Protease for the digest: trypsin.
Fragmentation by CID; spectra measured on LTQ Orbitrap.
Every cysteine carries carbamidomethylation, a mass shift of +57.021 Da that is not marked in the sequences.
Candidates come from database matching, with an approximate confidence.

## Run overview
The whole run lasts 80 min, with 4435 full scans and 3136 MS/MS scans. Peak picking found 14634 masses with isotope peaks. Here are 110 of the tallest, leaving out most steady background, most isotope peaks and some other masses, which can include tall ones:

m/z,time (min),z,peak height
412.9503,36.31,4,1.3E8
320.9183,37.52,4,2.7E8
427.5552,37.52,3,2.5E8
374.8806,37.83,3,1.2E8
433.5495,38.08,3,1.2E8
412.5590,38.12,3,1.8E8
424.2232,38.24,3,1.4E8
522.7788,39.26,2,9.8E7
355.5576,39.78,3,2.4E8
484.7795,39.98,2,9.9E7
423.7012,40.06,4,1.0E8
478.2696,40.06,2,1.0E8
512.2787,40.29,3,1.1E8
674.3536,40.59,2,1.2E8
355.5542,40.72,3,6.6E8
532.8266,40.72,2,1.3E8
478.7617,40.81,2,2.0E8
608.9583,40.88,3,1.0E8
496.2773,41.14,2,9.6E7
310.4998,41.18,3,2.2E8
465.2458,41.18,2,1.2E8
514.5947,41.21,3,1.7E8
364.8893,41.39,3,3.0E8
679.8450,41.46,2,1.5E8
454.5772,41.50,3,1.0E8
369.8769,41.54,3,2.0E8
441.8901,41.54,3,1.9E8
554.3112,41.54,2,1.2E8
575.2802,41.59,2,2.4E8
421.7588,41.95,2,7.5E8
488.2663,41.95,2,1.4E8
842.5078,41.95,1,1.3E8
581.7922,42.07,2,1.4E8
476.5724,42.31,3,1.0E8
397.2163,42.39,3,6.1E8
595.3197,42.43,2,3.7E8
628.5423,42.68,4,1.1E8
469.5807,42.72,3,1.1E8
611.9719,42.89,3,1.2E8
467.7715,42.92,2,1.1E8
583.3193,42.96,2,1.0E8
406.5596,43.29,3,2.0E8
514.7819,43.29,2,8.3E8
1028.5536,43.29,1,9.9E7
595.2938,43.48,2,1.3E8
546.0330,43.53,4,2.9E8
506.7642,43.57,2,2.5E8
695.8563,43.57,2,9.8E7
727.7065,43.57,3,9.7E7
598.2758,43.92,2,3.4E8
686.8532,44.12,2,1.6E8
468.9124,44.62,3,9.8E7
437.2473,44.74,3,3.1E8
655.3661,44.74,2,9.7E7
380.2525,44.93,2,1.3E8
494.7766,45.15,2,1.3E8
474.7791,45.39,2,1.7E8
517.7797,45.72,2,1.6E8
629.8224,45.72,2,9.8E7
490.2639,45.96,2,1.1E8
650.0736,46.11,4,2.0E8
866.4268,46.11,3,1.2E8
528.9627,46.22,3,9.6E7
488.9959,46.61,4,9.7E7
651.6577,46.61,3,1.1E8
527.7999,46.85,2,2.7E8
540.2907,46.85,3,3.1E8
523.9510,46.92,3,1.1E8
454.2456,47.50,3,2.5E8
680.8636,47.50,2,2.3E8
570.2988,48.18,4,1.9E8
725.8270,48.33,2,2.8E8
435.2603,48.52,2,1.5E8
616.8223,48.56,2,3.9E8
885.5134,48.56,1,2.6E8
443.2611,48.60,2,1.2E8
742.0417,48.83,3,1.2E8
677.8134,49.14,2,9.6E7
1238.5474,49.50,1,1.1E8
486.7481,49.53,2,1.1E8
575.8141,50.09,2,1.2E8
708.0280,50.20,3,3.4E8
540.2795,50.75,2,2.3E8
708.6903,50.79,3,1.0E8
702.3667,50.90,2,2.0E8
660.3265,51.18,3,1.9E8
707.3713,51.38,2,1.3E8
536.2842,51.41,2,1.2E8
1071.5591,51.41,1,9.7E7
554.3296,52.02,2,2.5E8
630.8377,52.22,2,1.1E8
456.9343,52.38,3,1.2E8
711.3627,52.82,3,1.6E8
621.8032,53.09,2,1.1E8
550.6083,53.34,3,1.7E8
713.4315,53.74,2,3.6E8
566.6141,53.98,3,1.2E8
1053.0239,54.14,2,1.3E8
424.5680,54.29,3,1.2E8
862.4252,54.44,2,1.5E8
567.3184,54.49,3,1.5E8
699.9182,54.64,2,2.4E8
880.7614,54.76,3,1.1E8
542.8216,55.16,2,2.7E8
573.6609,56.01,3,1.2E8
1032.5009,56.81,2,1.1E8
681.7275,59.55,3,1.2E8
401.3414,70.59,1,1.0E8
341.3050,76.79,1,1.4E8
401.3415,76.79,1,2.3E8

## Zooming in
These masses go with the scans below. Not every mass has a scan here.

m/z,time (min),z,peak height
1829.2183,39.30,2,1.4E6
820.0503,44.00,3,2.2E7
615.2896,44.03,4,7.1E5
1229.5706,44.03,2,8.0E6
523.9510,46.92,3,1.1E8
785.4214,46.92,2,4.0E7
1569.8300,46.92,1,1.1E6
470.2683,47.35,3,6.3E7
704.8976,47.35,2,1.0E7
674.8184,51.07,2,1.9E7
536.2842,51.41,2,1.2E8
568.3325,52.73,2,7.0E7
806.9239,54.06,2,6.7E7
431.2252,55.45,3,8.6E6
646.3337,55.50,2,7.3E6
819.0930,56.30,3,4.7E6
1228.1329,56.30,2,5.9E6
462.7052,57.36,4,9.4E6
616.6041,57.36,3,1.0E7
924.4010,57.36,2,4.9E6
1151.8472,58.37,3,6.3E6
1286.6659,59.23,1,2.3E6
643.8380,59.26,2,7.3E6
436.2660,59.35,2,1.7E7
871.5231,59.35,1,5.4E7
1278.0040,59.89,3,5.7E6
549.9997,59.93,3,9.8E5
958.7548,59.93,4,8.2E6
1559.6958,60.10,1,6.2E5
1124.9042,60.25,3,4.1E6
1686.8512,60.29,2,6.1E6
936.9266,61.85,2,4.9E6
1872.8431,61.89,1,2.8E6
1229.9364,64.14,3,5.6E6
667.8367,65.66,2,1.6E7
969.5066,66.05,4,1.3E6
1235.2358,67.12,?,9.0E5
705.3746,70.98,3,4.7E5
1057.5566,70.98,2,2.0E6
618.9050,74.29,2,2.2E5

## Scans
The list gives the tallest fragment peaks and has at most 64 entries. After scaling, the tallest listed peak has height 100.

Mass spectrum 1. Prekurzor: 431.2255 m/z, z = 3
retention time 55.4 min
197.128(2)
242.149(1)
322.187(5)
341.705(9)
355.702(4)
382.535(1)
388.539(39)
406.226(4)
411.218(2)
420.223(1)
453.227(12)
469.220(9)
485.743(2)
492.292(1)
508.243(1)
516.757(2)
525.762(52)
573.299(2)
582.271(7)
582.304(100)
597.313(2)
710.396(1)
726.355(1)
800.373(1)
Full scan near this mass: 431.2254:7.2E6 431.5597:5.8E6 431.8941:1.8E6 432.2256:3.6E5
What each peak is: 322.187 is y2 +FR, 453.227 is y3 +M, 582.271 is y4 +E, 800.373 is y6 +AF, 469.220 is y7 2+ +H, 525.762 is y8 2+ +L, 582.304 is y9 2+ +I, 388.539 is y9 3+, 242.149 is b3 +GAI, 492.292 is b5 +LH, 710.396 is b7 +AF, 355.702 is b7 2+, 420.223 is b8 2+ +E, 485.743 is b9 2+ +M, 516.757 is y8-H2O 2+, 573.299 is y9-H2O 2+, 411.218 is b8-H2O 2+
Sequence: GAILHAFEMFR - high

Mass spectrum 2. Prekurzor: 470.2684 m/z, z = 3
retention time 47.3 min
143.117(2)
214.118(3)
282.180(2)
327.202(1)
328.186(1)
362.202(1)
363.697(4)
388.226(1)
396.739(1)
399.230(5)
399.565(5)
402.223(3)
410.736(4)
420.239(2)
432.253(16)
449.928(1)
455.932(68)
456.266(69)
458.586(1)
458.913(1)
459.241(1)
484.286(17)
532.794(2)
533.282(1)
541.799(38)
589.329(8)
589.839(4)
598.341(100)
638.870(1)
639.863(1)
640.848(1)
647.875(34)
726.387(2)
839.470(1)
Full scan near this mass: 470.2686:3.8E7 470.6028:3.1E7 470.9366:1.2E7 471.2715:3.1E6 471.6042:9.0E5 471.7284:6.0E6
What each peak is: 362.202 is y3 +NTK, 589.329 is y5 +NL, 726.387 is y6 +H, 363.697 is y6 2+, 839.470 is y7 +L, 420.239 is y7 2+, 484.286 is y8 2+ +K, 541.799 is y9 2+ +D, 598.341 is y10 2+ +L, 399.230 is y10 3+, 647.875 is y11 2+ +V, 432.253 is y11 3+, 214.118 is b2 +[Carbamyl]-AV, 327.202 is b3 +L, 410.736 is b7 2+, 532.794 is y9-H2O 2+, 533.282 is y9-NH3 2+, 638.870 is y11-H2O 2+, 402.223 is b7-NH3 2+, 459.241 is b8-NH3 2+, 328.186 is int. VLD, 399.565 is y10 3+ isotope
Sequence: [Carbamyl]-AVLDKLHNLNTK - fairly high

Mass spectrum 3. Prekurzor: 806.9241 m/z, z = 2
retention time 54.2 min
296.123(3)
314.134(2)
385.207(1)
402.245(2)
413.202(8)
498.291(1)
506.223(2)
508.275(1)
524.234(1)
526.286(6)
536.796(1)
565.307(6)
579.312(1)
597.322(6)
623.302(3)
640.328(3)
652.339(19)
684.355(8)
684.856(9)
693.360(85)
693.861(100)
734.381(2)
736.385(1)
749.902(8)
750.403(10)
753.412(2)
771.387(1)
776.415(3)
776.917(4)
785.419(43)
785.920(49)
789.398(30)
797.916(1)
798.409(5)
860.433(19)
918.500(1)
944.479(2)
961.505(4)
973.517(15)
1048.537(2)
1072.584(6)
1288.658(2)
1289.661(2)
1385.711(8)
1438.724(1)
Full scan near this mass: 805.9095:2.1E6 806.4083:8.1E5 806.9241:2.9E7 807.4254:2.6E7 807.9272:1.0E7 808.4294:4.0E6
What each peak is: 402.245 is y3 +NLR, 565.307 is y4 +Y, 652.339 is y5 +S, 789.398 is y6 +H, 860.433 is y7 +A, 973.517 is y8 +L, 1072.584 is y9 +V, 536.796 is y9 2+, 1288.658 is y11 +SE, 1385.711 is y12 +P, 693.360 is y12 2+, 749.902 is y13 2+ +I, 640.328 is b6, 753.412 is b7 +L, 961.505 is b9 +AH, 1048.537 is b10 +S, 1438.724 is b13 +YNL, 771.387 is y6-H2O, 684.355 is y12-H2O 2+, 797.916 is precursor-H2O 2+, 798.409 is precursor-NH3 2+, 296.123 is int. PSE-H2O, 314.134 is int. PSE, 413.202 is int. PSEV, 526.286 is int. PSEVL, 597.322 is int. PSEVLA, 684.856 is y12-H2O 2+ isotope, 693.861 is y12 2+ isotope, 750.403 is y13 2+ isotope, 1289.661 is y11 isotope
Sequence: [Carbamyl]-AIPSEVLAHSYNLR - medium

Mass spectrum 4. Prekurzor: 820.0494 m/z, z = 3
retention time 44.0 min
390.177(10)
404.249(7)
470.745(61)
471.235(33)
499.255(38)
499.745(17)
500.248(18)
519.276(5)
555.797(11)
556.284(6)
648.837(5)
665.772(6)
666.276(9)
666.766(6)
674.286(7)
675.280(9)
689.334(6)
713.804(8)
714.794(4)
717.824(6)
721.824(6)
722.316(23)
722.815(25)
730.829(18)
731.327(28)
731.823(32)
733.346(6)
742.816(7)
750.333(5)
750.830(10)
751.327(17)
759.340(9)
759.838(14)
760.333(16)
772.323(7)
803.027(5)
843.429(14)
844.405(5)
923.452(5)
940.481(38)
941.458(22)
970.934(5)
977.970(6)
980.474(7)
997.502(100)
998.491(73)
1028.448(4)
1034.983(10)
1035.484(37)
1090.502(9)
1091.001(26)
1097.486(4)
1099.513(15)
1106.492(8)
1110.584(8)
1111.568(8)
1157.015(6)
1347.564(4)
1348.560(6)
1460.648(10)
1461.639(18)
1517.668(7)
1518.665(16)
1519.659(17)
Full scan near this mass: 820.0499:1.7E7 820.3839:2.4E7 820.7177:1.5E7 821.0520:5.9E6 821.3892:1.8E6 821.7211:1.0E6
What each peak is: 404.249 is y4, 519.276 is y5 +N[Deamidated], 844.405 is y8 +PNN, 941.458 is y9 +P, 471.235 is y9 2+, 998.491 is y10 +G, 499.745 is y10 2+, 1111.568 is y11 +I, 556.284 is y11 2+, 977.970 is y18 2+, 1034.983 is y19 2+ +N, 390.177 is b3 +NFQ, 689.334 is b6 +NGK, 1347.564 is b11, 674.286 is b11 2+, 1460.648 is b12 +I, 730.829 is b12 2+, 1517.668 is b13 +G, 759.340 is b13 2+, 923.452 is y9-H2O, 980.474 is y10-H2O, 1090.502 is y20-NH3 2+, 1028.448 is b9-H2O, 665.772 is b11-NH3 2+, 721.824 is b12-H2O 2+, 722.316 is b12-NH3 2+, 750.333 is b13-H2O 2+, 750.830 is b13-NH3 2+, 1097.486 is b20-NH3 2+, 500.248 is y10 2+ isotope, 666.276 is b11-NH3 2+ isotope, 722.815 is b12-NH3 2+ isotope, 731.327 is b12 2+ isotope, 731.823 is b12 2+ 2nd isotope, 751.327 is b13-NH3 2+ isotope, 759.838 is b13 2+ isotope, 760.333 is b13 2+ 2nd isotope, 1348.560 is b11 isotope
Sequence: NFQNGKDQNDWIGPPNNN[Deamidated]GVTK - medium; else NFQNGKDQN[Deamidated]DWIGPPNNNGVTK - very low

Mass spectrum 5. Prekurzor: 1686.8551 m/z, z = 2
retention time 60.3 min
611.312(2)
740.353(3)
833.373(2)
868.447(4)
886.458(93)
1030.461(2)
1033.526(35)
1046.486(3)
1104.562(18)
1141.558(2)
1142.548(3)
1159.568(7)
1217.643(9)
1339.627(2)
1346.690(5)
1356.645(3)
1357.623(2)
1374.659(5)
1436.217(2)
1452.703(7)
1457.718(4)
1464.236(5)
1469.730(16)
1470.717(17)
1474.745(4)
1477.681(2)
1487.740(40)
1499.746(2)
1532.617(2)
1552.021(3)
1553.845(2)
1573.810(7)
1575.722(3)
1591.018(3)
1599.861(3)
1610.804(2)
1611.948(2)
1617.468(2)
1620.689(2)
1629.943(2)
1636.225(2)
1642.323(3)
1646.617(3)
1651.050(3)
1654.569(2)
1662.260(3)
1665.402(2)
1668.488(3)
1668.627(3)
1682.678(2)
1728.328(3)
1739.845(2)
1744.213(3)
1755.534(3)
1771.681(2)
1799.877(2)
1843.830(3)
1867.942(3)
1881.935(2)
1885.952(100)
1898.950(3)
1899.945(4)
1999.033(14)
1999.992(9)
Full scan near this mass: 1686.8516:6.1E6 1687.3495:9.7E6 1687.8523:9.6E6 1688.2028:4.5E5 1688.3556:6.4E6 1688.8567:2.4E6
What each peak is: 886.458 is y9, 1033.526 is y10 +F, 1104.562 is y11 +A, 1217.643 is y12 +L, 1346.690 is y13 +E, 1474.745 is y14 +Q, 1573.810 is y15 +V, 1885.952 is y18 +PSQ, 1999.033 is y19 +I, 1464.236 is y28 2+, 1499.746 is y29 2+ +A, 833.373 is b8, 1046.486 is b10 +NV, 1159.568 is b11 +I, 1374.659 is b13 +SQ, 1487.740 is b14 +I, 1799.877 is b17 +PSQ, 1898.950 is b18 +V, 868.447 is y9-H2O, 1457.718 is y14-NH3, 1867.942 is y18-H2O, 1141.558 is b11-H2O, 1142.548 is b11-NH3, 1356.645 is b13-H2O, 1357.623 is b13-NH3, 1469.730 is b14-H2O, 1470.717 is b14-NH3, 1881.935 is b18-NH3, 1899.945 is b18 isotope
Sequence: NFLAGSQDNVISQIPSQVQELAFPGSAQAVEK - fairly high

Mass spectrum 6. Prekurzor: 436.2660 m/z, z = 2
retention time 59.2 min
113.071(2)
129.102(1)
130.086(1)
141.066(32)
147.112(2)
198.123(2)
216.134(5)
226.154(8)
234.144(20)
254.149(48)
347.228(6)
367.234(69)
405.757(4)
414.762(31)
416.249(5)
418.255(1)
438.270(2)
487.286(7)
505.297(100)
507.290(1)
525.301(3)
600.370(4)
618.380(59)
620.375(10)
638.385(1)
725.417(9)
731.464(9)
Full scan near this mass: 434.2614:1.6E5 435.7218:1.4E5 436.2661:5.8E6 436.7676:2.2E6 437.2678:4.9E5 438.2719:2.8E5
What each peak is: 147.112 is y1 +K, 234.144 is y2 +S, 347.228 is y3 +L, 505.297 is y5 +GT, 618.380 is y6 +L, 254.149 is b2 +[Carbamyl]-LP, 367.234 is b3 +L, 525.301 is b5 +GT, 638.385 is b6 +L, 725.417 is b7 +S, 130.086 is y1-NH3, 216.134 is y2-H2O, 487.286 is y5-H2O, 600.370 is y6-H2O, 507.290 is b5-H2O, 620.375 is b6-H2O, 129.102 is a1, 226.154 is a2
Sequence: [Carbamyl]-LPLGTLSK - fairly high

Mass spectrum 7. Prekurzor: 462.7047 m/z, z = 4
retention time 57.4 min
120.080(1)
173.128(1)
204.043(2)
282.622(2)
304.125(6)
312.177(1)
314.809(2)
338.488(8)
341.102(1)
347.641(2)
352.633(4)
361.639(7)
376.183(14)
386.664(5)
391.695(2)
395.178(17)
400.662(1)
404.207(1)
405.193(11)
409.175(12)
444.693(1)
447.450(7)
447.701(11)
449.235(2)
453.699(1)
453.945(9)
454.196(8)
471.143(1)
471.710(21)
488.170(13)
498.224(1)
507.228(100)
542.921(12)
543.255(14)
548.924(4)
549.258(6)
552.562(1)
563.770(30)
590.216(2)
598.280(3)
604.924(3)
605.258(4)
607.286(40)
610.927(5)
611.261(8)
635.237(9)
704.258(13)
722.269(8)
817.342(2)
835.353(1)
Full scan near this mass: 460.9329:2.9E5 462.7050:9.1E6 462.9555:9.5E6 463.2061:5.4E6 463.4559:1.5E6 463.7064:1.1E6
What each peak is: 312.177 is y2 +HR, 449.235 is y3 +H, 391.695 is y5 2+ +WF, 471.710 is y6 2+ +C, 314.809 is y6 3+, 507.228 is y7 2+ +A, 338.488 is y7 3+, 563.770 is y8 2+ +L, 376.183 is y8 3+, 607.286 is y9 2+ +S, 405.193 is y9 3+, 548.924 is y12 3+ +HFF, 204.043 is b1 +[Carbamyl]-C, 341.102 is b2 +H, 488.170 is b3 +F, 635.237 is b4 +F, 722.269 is b5 +S, 361.639 is b5 2+, 835.353 is b6 +L, 453.699 is b7 2+ +A, 598.280 is y9-H2O 2+, 704.258 is b5-H2O, 352.633 is b5-H2O 2+, 817.342 is b6-H2O, 409.175 is b6-H2O 2+, 444.693 is b7-H2O 2+, 120.080 is F immonium, 549.258 is y12 3+ isotope
Sequence: [Carbamyl]-CHFFSLACWFHHR - fairly high

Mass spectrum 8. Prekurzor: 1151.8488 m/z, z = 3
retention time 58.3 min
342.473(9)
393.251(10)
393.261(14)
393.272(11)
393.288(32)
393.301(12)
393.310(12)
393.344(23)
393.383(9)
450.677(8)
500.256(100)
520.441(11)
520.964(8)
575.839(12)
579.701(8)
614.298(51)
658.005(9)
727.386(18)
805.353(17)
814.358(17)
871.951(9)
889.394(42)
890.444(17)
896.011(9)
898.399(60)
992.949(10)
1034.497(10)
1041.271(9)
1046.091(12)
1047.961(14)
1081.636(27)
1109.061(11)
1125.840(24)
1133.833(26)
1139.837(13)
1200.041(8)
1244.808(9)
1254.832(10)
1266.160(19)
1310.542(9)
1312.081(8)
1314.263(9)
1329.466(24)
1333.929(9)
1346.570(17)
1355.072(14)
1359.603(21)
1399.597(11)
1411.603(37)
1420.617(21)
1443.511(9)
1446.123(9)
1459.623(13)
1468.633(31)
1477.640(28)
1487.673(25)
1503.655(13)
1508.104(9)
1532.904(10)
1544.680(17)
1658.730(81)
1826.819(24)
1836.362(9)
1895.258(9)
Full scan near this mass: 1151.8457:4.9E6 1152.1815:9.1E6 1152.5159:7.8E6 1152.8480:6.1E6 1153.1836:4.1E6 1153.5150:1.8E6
What each peak is: nothing assigned
Sequence: no reliable match

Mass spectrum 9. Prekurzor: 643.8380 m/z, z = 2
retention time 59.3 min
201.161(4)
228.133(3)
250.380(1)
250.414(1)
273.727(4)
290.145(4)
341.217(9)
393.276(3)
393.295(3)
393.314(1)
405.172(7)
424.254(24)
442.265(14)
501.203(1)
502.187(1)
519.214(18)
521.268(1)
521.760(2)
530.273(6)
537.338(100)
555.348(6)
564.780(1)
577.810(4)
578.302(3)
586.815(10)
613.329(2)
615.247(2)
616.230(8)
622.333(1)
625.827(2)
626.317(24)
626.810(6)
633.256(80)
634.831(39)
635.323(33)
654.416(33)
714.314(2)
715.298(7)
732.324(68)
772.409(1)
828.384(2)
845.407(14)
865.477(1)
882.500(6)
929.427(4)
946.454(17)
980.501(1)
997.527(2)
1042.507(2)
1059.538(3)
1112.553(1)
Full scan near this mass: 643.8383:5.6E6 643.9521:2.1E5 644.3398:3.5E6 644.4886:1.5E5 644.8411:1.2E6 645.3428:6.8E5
What each peak is: 290.145 is y2 +DR, 405.172 is y3 +D, 519.214 is y4 +N, 633.256 is y5 +N, 732.324 is y6 +V, 845.407 is y7 +L, 946.454 is y8 +T, 1059.538 is y9 +L, 530.273 is y9 2+, 586.815 is y10 2+ +I, 228.133 is b2 +[Carbamyl]-AI, 341.217 is b3 +L, 442.265 is b4 +T, 555.348 is b5 +L, 654.416 is b6 +V, 882.500 is b8 +NN, 997.527 is b9 +D, 1112.553 is b10 +D, 501.203 is y4-H2O, 502.187 is y4-NH3, 615.247 is y5-H2O, 616.230 is y5-NH3, 714.314 is y6-H2O, 715.298 is y6-NH3, 828.384 is y7-NH3, 929.427 is y8-NH3, 1042.507 is y9-NH3, 521.268 is y9-H2O 2+, 521.760 is y9-NH3 2+, 577.810 is y10-H2O 2+, 578.302 is y10-NH3 2+, 424.254 is b4-H2O, 537.338 is b5-H2O, 865.477 is b8-NH3, 980.501 is b9-NH3, 634.831 is precursor-H2O 2+, 635.323 is precursor-NH3 2+
Sequence: [Carbamyl]-AILTLVNNDDR - fairly high

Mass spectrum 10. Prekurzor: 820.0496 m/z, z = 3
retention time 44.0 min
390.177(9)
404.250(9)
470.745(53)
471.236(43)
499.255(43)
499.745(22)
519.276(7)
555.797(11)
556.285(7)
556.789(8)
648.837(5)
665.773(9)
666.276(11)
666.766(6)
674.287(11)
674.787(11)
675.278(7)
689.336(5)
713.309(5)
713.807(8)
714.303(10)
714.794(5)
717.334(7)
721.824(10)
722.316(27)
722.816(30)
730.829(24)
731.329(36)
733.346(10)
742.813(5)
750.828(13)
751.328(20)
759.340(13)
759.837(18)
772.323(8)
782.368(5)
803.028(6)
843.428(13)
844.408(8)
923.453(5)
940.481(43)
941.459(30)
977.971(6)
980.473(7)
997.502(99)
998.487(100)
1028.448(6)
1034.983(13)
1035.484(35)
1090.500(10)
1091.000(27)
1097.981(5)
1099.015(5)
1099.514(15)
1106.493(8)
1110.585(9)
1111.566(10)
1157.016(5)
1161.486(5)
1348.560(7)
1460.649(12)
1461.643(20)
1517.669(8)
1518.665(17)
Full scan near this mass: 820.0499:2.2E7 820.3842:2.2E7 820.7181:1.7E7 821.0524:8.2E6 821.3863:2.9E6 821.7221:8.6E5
What each peak is: 404.250 is y4, 519.276 is y5 +N[Deamidated], 844.408 is y8 +PNN, 941.459 is y9 +P, 471.236 is y9 2+, 998.487 is y10 +G, 499.745 is y10 2+, 1111.566 is y11 +I, 556.285 is y11 2+, 977.971 is y18 2+, 1034.983 is y19 2+ +N, 1099.015 is y20 2+ +Q, 390.177 is b3 +NFQ, 689.336 is b6 +NGK, 1161.486 is b10, 674.287 is b11 2+ +W, 1460.649 is b12 +I, 730.829 is b12 2+, 1517.669 is b13 +G, 759.340 is b13 2+, 923.453 is y9-H2O, 980.473 is y10-H2O, 1090.500 is y20-NH3 2+, 1028.448 is b9-H2O, 665.773 is b11-NH3 2+, 721.824 is b12-H2O 2+, 722.316 is b12-NH3 2+, 750.828 is b13-NH3 2+, 556.789 is y11 2+ isotope, 666.276 is b11-NH3 2+ isotope, 674.787 is b11 2+ isotope, 722.816 is b12-NH3 2+ isotope, 731.329 is b12 2+ isotope, 751.328 is b13-NH3 2+ isotope, 759.837 is b13 2+ isotope, 1461.643 is b12 isotope
Sequence: NFQNGKDQNDWIGPPNNN[Deamidated]GVTK - fairly high

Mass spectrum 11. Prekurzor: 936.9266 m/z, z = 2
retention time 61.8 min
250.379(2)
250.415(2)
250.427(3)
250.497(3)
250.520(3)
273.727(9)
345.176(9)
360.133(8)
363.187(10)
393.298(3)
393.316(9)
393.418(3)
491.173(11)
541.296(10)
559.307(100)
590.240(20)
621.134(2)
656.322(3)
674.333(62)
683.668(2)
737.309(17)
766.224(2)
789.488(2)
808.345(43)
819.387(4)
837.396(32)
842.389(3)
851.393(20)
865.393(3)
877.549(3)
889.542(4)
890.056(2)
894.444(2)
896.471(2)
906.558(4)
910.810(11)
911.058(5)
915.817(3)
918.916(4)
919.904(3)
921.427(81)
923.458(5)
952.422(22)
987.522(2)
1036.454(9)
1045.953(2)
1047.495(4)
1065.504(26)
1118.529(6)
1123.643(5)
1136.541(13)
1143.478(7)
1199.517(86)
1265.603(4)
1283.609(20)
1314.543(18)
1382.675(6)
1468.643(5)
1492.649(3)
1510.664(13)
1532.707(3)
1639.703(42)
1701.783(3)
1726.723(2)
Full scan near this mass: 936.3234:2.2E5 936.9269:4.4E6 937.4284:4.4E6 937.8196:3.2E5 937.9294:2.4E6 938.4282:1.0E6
What each peak is: 363.187 is y3 +ESK, 559.307 is y5 +PV, 674.333 is y6 +D, 837.396 is y7 +Y, 952.422 is y8 +D, 1065.504 is y9 +L, 1136.541 is y10 +A, 1283.609 is y11 +F, 1382.675 is y12 +V, 1701.783 is y15 +MGM, 851.393 is y15 2+, 360.133 is b3 +[Carbamyl]-QMG, 491.173 is b4 +M, 590.240 is b5 +V, 737.309 is b6 +F, 808.345 is b7 +A, 921.427 is b8 +L, 1036.454 is b9 +D, 1199.517 is b10 +Y, 1314.543 is b11 +D, 1510.664 is b13 +PV, 1639.703 is b14 +E, 1726.723 is b15 +S, 345.176 is y3-H2O, 541.296 is y5-H2O, 656.322 is y6-H2O, 819.387 is y7-H2O, 1047.495 is y9-H2O, 1118.529 is y10-H2O, 1265.603 is y11-H2O, 842.389 is y15-H2O 2+, 1492.649 is b13-H2O
Sequence: [Carbamyl]-QMGMVFALDYDPVESK - fairly high

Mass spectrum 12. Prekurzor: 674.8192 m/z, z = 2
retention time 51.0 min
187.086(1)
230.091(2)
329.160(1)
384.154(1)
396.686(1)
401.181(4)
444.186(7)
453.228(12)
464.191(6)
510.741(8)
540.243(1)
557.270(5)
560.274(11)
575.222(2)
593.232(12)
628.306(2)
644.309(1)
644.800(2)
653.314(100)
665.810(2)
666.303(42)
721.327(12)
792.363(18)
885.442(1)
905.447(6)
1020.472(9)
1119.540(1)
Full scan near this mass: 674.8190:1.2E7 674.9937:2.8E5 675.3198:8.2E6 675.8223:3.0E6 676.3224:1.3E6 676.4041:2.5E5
What each peak is: 464.191 is y3 +CER, 593.232 is y4 +E, 721.327 is y5 +K, 792.363 is y6 +A, 396.686 is y6 2+, 905.447 is y7 +I, 453.228 is y7 2+, 1020.472 is y8 +D, 510.741 is y8 2+, 1119.540 is y9 +V, 560.274 is y9 2+, 230.091 is b1 +[Carbamyl]-W, 329.160 is b2 +V, 444.186 is b3 +D, 557.270 is b4 +I, 628.306 is b5 +A, 885.442 is b7 +KE, 575.222 is y4-H2O, 665.810 is precursor-H2O 2+, 666.303 is precursor-NH3 2+
Sequence: [Carbamyl]-WVDIAKECER - fairly high

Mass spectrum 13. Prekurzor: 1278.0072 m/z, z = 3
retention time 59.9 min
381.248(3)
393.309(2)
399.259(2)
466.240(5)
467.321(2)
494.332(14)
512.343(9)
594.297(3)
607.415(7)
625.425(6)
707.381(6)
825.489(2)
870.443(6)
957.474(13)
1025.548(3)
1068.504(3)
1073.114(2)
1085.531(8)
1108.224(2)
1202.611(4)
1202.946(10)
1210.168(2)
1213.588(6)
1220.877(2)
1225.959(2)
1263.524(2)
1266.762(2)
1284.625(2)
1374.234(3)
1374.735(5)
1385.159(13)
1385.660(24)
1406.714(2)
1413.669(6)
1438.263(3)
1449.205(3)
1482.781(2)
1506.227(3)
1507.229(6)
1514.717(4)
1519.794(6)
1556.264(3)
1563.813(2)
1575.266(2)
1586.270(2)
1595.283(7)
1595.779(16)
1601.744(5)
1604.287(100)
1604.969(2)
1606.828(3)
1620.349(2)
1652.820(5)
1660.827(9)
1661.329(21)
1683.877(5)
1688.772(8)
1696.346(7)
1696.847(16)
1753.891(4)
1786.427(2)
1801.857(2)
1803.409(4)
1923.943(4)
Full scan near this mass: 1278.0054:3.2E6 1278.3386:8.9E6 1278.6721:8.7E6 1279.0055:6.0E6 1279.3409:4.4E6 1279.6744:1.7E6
What each peak is: 466.240 is y4, 594.297 is y5 +Q, 707.381 is y6 +L, 870.443 is y7 +Y, 957.474 is y8 +S, 1085.531 is y9 +Q, 1213.588 is y10 +Q, 1284.625 is y11 +A, 1413.669 is y12 +E, 1514.717 is y13 +T, 1601.744 is y14 +S, 1688.772 is y15 +S, 1801.857 is y16 +L, 1385.159 is y24 2+, 1449.205 is y25 2+ +K, 1506.227 is y26 2+ +N, 1604.287 is y28 2+ +PV, 1660.827 is y29 2+ +I, 1696.346 is y30 2+ +A, 1803.409 is y32 2+ +TL, 1202.611 is y32 3+, 512.343 is b5, 625.425 is b6 +I, 825.489 is b15 2+, 1210.168 is b22 2+, 1374.234 is b25 2+ +EAQ, 1438.263 is b26 2+ +Q, 1683.877 is b30 2+, 1068.504 is y9-NH3, 1595.283 is y28-H2O 2+, 1595.779 is y28-NH3 2+, 494.332 is b5-H2O, 607.415 is b6-H2O, 381.248 is int. AIPV, 399.259 is int. ITLA, 1202.946 is y32 3+ isotope, 1374.735 is b25 2+ isotope, 1385.660 is y24 2+ isotope, 1661.329 is y29 2+ isotope, 1696.847 is y30 2+ isotope
Sequence: LITLAIPVNKPGRFESFFLSSTEAQQSYLQGFSR - high

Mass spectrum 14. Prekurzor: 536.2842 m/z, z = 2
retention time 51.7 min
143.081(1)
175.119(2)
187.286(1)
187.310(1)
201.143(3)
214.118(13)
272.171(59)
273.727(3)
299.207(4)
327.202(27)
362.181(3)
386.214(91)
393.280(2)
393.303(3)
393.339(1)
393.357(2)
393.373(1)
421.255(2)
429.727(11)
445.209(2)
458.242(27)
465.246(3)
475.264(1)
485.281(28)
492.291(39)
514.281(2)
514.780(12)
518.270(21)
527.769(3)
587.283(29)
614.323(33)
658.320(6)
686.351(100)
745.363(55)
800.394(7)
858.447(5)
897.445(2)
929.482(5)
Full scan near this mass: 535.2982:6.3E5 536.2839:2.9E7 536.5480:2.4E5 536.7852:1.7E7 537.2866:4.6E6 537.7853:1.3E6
What each peak is: 175.119 is y1 +R, 745.363 is y6, 858.447 is y7 +L, 429.727 is y7 2+, 214.118 is b2 +[Carbamyl]-GL, 327.202 is b3 +L, 897.445 is b8, 299.207 is a3, 527.769 is precursor-NH3 2+
Sequence: [Carbamyl]-GLLCPAEIR - very low; else AAAASGGSRAPR - very low

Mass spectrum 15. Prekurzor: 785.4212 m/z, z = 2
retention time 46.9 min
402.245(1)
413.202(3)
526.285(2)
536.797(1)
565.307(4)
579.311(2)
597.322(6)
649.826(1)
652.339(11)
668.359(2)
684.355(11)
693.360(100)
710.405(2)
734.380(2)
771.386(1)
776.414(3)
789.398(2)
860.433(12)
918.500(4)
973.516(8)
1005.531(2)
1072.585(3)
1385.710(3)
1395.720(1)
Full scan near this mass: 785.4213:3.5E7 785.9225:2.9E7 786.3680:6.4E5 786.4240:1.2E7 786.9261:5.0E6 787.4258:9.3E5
What each peak is: 402.245 is y3 +NLR, 565.307 is y4 +Y, 652.339 is y5 +S, 789.398 is y6 +H, 860.433 is y7 +A, 973.516 is y8 +L, 1072.585 is y9 +V, 536.797 is y9 2+, 1385.710 is y12 +PSE, 693.360 is y12 2+, 597.322 is b6, 710.405 is b7 +L, 918.500 is b9 +AH, 1005.531 is b10 +S, 1395.720 is b13 +YNL, 771.386 is y6-H2O, 684.355 is y12-H2O 2+, 579.311 is b6-H2O, 776.414 is precursor-H2O 2+, 413.202 is int. PSEV, 526.285 is int. PSEVL
Sequence: AIPSEVLAHSYNLR - high

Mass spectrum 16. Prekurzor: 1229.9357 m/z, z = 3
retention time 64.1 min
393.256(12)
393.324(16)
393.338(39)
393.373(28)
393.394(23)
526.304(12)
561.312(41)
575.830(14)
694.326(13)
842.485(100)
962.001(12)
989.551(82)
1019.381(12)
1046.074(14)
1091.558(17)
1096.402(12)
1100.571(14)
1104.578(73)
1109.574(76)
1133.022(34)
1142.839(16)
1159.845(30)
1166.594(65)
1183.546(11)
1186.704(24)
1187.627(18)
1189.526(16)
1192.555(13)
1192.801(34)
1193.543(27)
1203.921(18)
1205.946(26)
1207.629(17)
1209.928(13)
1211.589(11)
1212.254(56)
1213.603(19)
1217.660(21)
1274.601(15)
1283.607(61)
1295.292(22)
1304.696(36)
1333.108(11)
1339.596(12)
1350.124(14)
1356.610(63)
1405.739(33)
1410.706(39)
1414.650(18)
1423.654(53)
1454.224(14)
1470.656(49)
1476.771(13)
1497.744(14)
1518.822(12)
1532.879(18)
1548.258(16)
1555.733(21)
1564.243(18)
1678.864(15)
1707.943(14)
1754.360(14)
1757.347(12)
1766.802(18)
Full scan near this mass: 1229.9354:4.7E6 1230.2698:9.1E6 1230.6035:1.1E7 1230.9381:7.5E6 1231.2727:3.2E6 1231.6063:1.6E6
What each peak is: nothing assigned
Sequence: no reliable match

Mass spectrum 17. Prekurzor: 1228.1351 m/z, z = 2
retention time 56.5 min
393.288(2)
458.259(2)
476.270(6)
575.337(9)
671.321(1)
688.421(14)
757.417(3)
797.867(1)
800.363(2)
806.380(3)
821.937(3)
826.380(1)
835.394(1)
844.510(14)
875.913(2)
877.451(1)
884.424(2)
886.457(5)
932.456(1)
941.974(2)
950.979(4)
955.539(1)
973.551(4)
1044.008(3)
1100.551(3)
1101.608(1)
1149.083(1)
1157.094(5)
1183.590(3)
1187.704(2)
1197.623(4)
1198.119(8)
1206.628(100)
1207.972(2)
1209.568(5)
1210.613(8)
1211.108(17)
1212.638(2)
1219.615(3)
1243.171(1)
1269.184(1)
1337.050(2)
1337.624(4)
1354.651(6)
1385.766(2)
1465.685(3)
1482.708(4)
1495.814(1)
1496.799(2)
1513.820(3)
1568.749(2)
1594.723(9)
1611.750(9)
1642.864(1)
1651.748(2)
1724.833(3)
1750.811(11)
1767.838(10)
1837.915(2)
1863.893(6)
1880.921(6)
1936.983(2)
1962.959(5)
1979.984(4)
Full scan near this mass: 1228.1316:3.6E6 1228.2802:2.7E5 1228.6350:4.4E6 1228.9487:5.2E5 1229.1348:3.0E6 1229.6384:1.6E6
What each peak is: 476.270 is y4, 575.337 is y5 +V, 688.421 is y6 +I, 844.510 is y8 +GV, 973.551 is y9 +E, 1101.608 is y10 +Q, 1385.766 is y12 +RQ, 1513.820 is y13 +Q, 757.417 is y13 2+, 1642.864 is y14 +E, 821.937 is y14 2+, 886.457 is y15 2+ +E, 950.979 is y16 2+ +E, 1044.008 is y18 2+ +GE, 1100.551 is y19 2+ +L, 1157.094 is y20 2+ +L, 1354.651 is b11, 1482.708 is b12 +Q, 1611.750 is b13 +E, 806.380 is b13 2+, 1767.838 is b15 +GV, 884.424 is b15 2+, 1880.921 is b16 +I, 1979.984 is b17 +V, 458.259 is y4-H2O, 955.539 is y9-H2O, 1212.638 is y11-NH3, 1495.814 is y13-H2O, 1496.799 is y13-NH3, 877.451 is y15-H2O 2+, 941.974 is y16-H2O 2+, 1209.568 is b10-NH3, 1337.624 is b11-NH3, 1465.685 is b12-NH3, 1594.723 is b13-NH3, 797.867 is b13-NH3 2+, 1651.748 is b14-NH3, 826.380 is b14-NH3 2+, 1750.811 is b15-NH3, 875.913 is b15-NH3 2+, 1863.893 is b16-NH3, 932.456 is b16-NH3 2+, 1962.959 is b17-NH3, 1219.615 is precursor-NH3 2+
Sequence: [Carbamyl]-VLLGEEEEQRQQEGVIVELSK - fairly high

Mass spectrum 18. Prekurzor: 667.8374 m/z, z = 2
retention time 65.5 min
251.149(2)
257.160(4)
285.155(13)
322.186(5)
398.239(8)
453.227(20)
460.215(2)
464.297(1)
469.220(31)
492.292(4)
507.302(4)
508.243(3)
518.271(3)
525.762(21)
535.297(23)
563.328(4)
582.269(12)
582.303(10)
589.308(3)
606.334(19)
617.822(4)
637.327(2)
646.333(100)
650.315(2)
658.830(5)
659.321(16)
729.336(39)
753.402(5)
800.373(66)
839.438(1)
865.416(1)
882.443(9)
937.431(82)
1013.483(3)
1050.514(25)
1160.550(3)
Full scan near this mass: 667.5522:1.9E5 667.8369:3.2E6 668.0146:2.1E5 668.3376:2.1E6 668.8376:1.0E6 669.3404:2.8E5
Against scan 1, the neutral mass is about 43.01 Da heavier. Shared peaks include scan 1's y2, y3, y4, y6, y7 2+, y8 2+ and y9 2+. Shifted by that mass: that scan's b3 to 285.155, b5 to 535.297, b7 to 753.402.
What each peak is: 322.186 is y2 +FR, 453.227 is y3 +M, 582.269 is y4 +E, 729.336 is y5 +F, 800.373 is y6 +A, 937.431 is y7 +H, 469.220 is y7 2+, 1050.514 is y8 +L, 525.762 is y8 2+, 582.303 is y9 2+ +I, 617.822 is y10 2+ +A, 285.155 is b3 +[Carbamyl]-GAI, 398.239 is b4 +L, 535.297 is b5 +H, 606.334 is b6 +A, 753.402 is b7 +F, 882.443 is b8 +E, 1013.483 is b9 +M, 1160.550 is b10 +F, 460.215 is y7-H2O 2+, 257.160 is a3, 507.302 is a5, 658.830 is precursor-H2O 2+, 659.321 is precursor-NH3 2+, 251.149 is int. LH
Sequence: [Carbamyl]-GAILHAFEMFR - medium

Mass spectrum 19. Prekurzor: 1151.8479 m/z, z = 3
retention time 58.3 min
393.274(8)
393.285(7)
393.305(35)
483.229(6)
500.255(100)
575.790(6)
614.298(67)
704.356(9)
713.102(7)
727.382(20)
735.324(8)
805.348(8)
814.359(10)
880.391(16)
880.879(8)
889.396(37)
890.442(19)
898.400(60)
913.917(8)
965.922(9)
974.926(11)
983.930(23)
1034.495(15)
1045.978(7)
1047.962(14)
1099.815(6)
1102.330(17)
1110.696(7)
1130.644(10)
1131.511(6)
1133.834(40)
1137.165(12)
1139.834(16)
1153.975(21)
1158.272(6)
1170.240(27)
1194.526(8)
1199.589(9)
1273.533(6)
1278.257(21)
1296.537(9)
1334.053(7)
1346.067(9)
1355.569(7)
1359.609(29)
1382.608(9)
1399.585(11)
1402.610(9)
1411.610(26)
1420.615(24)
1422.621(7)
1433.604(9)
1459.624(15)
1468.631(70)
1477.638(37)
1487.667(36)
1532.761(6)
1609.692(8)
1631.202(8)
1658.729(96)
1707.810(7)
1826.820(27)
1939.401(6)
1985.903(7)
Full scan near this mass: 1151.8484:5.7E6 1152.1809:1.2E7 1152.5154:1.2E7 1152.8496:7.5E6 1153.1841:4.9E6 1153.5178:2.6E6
What each peak is: nothing assigned
Sequence: no confident match

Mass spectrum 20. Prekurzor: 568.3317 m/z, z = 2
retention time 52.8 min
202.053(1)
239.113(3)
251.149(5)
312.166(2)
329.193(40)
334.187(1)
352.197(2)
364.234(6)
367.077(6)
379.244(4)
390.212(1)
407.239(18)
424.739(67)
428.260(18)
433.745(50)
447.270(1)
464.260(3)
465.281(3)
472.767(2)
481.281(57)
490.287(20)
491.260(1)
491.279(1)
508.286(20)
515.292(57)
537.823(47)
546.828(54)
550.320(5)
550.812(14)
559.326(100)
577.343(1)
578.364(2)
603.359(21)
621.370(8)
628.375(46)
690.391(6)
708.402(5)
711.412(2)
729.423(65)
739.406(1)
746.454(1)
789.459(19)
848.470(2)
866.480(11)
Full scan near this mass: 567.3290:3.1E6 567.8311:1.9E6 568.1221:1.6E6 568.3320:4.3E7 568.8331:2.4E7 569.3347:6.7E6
What each peak is: nothing assigned
Sequence: not identified

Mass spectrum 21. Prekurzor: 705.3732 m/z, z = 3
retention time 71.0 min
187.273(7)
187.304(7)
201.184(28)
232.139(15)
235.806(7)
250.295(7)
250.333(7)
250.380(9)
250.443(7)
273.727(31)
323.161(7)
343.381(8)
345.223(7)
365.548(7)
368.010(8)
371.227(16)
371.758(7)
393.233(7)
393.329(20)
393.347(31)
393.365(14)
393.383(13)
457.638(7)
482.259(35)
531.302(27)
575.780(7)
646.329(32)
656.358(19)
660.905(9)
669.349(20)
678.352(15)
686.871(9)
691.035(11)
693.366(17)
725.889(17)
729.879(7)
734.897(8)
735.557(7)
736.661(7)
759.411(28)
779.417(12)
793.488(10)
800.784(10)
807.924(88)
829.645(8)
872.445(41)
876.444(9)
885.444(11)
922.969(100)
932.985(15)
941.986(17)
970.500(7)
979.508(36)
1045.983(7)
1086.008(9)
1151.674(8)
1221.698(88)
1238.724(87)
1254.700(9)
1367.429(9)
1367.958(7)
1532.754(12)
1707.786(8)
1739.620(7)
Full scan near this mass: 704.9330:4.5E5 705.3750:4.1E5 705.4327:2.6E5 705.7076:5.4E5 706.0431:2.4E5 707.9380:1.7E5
What each peak is: 232.139 is y2 +GR, 345.223 is y3 +I, 531.302 is y4 +W, 646.329 is y5 +D, 759.411 is y6 +L, 729.879 is y13 2+, 779.417 is y14 2+ +V, 807.924 is y15 2+ +G, 922.969 is y17 2+ +TE, 979.508 is y18 2+ +I, 371.227 is b3 +[Carbamyl]-LIT, 656.358 is b6 +EGV, 970.500 is y18-H2O 2+, 482.259 is b4-H2O
Sequence: [Carbamyl]-LITEGVDTLEGLALDWIGR - fairly high

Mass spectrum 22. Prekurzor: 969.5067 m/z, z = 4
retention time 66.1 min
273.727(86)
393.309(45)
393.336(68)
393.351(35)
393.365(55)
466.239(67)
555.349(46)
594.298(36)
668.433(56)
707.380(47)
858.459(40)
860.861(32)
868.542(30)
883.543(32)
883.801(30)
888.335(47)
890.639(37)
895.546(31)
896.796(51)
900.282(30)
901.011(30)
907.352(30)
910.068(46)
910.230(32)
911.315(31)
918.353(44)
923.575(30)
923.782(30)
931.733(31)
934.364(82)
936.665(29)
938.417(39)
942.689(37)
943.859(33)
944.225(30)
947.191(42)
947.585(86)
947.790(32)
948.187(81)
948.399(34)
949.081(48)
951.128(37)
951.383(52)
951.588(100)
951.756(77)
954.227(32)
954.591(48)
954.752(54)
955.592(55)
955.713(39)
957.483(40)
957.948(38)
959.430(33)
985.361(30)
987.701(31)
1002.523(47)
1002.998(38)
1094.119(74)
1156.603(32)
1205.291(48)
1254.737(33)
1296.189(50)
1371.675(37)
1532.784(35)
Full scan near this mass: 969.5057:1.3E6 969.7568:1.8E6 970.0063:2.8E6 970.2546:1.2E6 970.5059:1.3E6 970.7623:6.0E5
What each peak is: 466.239 is y4, 594.298 is y5 +Q, 707.380 is y6 +L, 957.483 is y8 +SY, 923.782 is y24 3+, 555.349 is b5, 668.433 is b6 +I, 1094.119 is b19 2+, 1296.189 is b23 2+, 1002.523 is b27 3+, 1205.291 is b32 3+
Sequence: [Carbamyl]-LITLAIPVNKPGRFESFFLSSTEAQQSYLQGFSR - very low

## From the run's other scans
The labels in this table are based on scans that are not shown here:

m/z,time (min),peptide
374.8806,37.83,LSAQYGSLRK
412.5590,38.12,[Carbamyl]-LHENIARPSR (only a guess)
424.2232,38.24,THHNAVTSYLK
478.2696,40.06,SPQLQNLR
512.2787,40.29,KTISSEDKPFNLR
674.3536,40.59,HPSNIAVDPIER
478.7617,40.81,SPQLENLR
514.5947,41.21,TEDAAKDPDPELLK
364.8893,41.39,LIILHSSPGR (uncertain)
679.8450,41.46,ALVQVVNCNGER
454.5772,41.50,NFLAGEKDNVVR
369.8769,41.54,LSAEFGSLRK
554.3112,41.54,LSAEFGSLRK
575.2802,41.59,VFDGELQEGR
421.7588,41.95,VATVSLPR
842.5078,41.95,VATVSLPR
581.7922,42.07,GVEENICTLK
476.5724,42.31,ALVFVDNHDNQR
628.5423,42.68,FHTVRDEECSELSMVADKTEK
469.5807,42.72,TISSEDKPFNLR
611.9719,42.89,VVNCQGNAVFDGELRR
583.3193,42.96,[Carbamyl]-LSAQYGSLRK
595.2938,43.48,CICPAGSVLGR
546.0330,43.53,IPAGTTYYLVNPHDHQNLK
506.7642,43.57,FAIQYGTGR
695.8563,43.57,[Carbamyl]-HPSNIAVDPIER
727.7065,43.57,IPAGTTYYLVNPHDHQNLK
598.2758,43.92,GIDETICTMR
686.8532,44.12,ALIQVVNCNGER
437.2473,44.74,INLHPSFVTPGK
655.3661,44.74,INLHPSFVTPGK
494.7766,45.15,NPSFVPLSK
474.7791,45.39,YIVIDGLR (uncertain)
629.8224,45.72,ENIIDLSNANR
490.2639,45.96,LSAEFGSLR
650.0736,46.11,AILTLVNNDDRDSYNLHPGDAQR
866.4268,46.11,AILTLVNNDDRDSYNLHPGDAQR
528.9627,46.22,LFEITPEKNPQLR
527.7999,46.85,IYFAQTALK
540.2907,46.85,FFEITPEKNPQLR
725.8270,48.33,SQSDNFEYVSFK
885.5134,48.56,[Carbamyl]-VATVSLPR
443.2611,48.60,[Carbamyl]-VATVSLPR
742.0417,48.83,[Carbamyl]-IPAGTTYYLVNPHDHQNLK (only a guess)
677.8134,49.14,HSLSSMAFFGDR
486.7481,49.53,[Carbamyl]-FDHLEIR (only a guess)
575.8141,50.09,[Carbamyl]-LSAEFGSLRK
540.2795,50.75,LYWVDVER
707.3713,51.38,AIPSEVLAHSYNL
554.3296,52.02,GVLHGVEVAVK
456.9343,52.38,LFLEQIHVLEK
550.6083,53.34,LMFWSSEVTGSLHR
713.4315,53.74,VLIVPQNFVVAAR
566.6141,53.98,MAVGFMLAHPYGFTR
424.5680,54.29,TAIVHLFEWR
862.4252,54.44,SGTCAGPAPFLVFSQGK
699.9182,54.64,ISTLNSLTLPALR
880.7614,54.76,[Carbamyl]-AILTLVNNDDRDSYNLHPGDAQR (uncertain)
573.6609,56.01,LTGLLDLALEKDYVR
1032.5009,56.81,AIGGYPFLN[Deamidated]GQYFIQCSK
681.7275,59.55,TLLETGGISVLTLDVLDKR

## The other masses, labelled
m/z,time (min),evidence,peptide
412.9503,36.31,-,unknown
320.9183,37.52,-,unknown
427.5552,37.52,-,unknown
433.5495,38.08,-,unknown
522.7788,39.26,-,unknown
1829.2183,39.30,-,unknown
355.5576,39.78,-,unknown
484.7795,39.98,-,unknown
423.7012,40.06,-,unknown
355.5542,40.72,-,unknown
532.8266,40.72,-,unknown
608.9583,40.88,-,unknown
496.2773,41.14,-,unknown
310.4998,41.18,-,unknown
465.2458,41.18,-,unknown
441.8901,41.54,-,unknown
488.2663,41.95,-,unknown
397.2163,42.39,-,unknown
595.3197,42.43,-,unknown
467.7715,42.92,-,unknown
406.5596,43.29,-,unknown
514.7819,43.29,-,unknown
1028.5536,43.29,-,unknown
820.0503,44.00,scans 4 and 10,NFQNGKDQNDWIGPPNNN[Deamidated]GVTK
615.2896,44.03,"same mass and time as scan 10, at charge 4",NFQNGKDQNDWIGPPNNN[Deamidated]GVTK
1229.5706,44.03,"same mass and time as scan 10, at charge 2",NFQNGKDQNDWIGPPNNN[Deamidated]GVTK
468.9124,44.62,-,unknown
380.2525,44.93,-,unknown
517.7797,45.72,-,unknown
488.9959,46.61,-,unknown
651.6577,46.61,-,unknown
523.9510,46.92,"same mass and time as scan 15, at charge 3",AIPSEVLAHSYNLR
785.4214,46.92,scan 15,AIPSEVLAHSYNLR
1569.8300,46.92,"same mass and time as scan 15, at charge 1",AIPSEVLAHSYNLR
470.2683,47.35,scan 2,[Carbamyl]-AVLDKLHNLNTK
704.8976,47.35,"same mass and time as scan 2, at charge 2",[Carbamyl]-AVLDKLHNLNTK
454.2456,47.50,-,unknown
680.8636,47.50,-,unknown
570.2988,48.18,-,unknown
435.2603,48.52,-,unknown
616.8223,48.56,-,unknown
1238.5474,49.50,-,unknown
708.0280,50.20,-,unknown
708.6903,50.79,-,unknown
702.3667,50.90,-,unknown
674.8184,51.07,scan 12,[Carbamyl]-WVDIAKECER
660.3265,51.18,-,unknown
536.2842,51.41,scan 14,[Carbamyl]-GLLCPAEIR (only a guess)
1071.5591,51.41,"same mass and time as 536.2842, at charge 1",[Carbamyl]-GLLCPAEIR (only a guess)
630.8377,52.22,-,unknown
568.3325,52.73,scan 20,unknown
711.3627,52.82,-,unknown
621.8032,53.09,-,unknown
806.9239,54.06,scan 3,[Carbamyl]-AIPSEVLAHSYNLR (uncertain)
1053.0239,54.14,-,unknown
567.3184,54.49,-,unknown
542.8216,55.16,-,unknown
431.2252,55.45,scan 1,GAILHAFEMFR
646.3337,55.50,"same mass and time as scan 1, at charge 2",GAILHAFEMFR
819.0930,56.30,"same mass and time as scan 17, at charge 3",[Carbamyl]-VLLGEEEEQRQQEGVIVELSK
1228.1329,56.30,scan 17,[Carbamyl]-VLLGEEEEQRQQEGVIVELSK
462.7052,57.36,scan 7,[Carbamyl]-CHFFSLACWFHHR
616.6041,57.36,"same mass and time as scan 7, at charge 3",[Carbamyl]-CHFFSLACWFHHR
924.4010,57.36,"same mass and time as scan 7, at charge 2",[Carbamyl]-CHFFSLACWFHHR
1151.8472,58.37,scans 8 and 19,unknown
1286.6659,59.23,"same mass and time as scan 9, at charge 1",[Carbamyl]-AILTLVNNDDR
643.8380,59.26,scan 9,[Carbamyl]-AILTLVNNDDR
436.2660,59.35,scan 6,[Carbamyl]-LPLGTLSK
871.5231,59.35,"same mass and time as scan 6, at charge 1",[Carbamyl]-LPLGTLSK
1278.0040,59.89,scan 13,LITLAIPVNKPGRFESFFLSSTEAQQSYLQGFSR
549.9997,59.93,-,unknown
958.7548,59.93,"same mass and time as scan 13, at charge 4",LITLAIPVNKPGRFESFFLSSTEAQQSYLQGFSR
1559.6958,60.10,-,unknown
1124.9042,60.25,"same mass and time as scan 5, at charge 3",NFLAGSQDNVISQIPSQVQELAFPGSAQAVEK
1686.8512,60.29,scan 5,NFLAGSQDNVISQIPSQVQELAFPGSAQAVEK
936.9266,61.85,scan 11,[Carbamyl]-QMGMVFALDYDPVESK
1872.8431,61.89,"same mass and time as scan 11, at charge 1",[Carbamyl]-QMGMVFALDYDPVESK
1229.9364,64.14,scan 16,unknown
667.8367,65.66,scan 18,[Carbamyl]-GAILHAFEMFR (uncertain)
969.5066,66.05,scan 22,[Carbamyl]-LITLAIPVNKPGRFESFFLSSTEAQQSYLQGFSR (only a guess)
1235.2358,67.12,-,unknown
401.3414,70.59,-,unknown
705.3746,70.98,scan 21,[Carbamyl]-LITEGVDTLEGLALDWIGR
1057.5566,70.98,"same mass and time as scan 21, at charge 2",[Carbamyl]-LITEGVDTLEGLALDWIGR
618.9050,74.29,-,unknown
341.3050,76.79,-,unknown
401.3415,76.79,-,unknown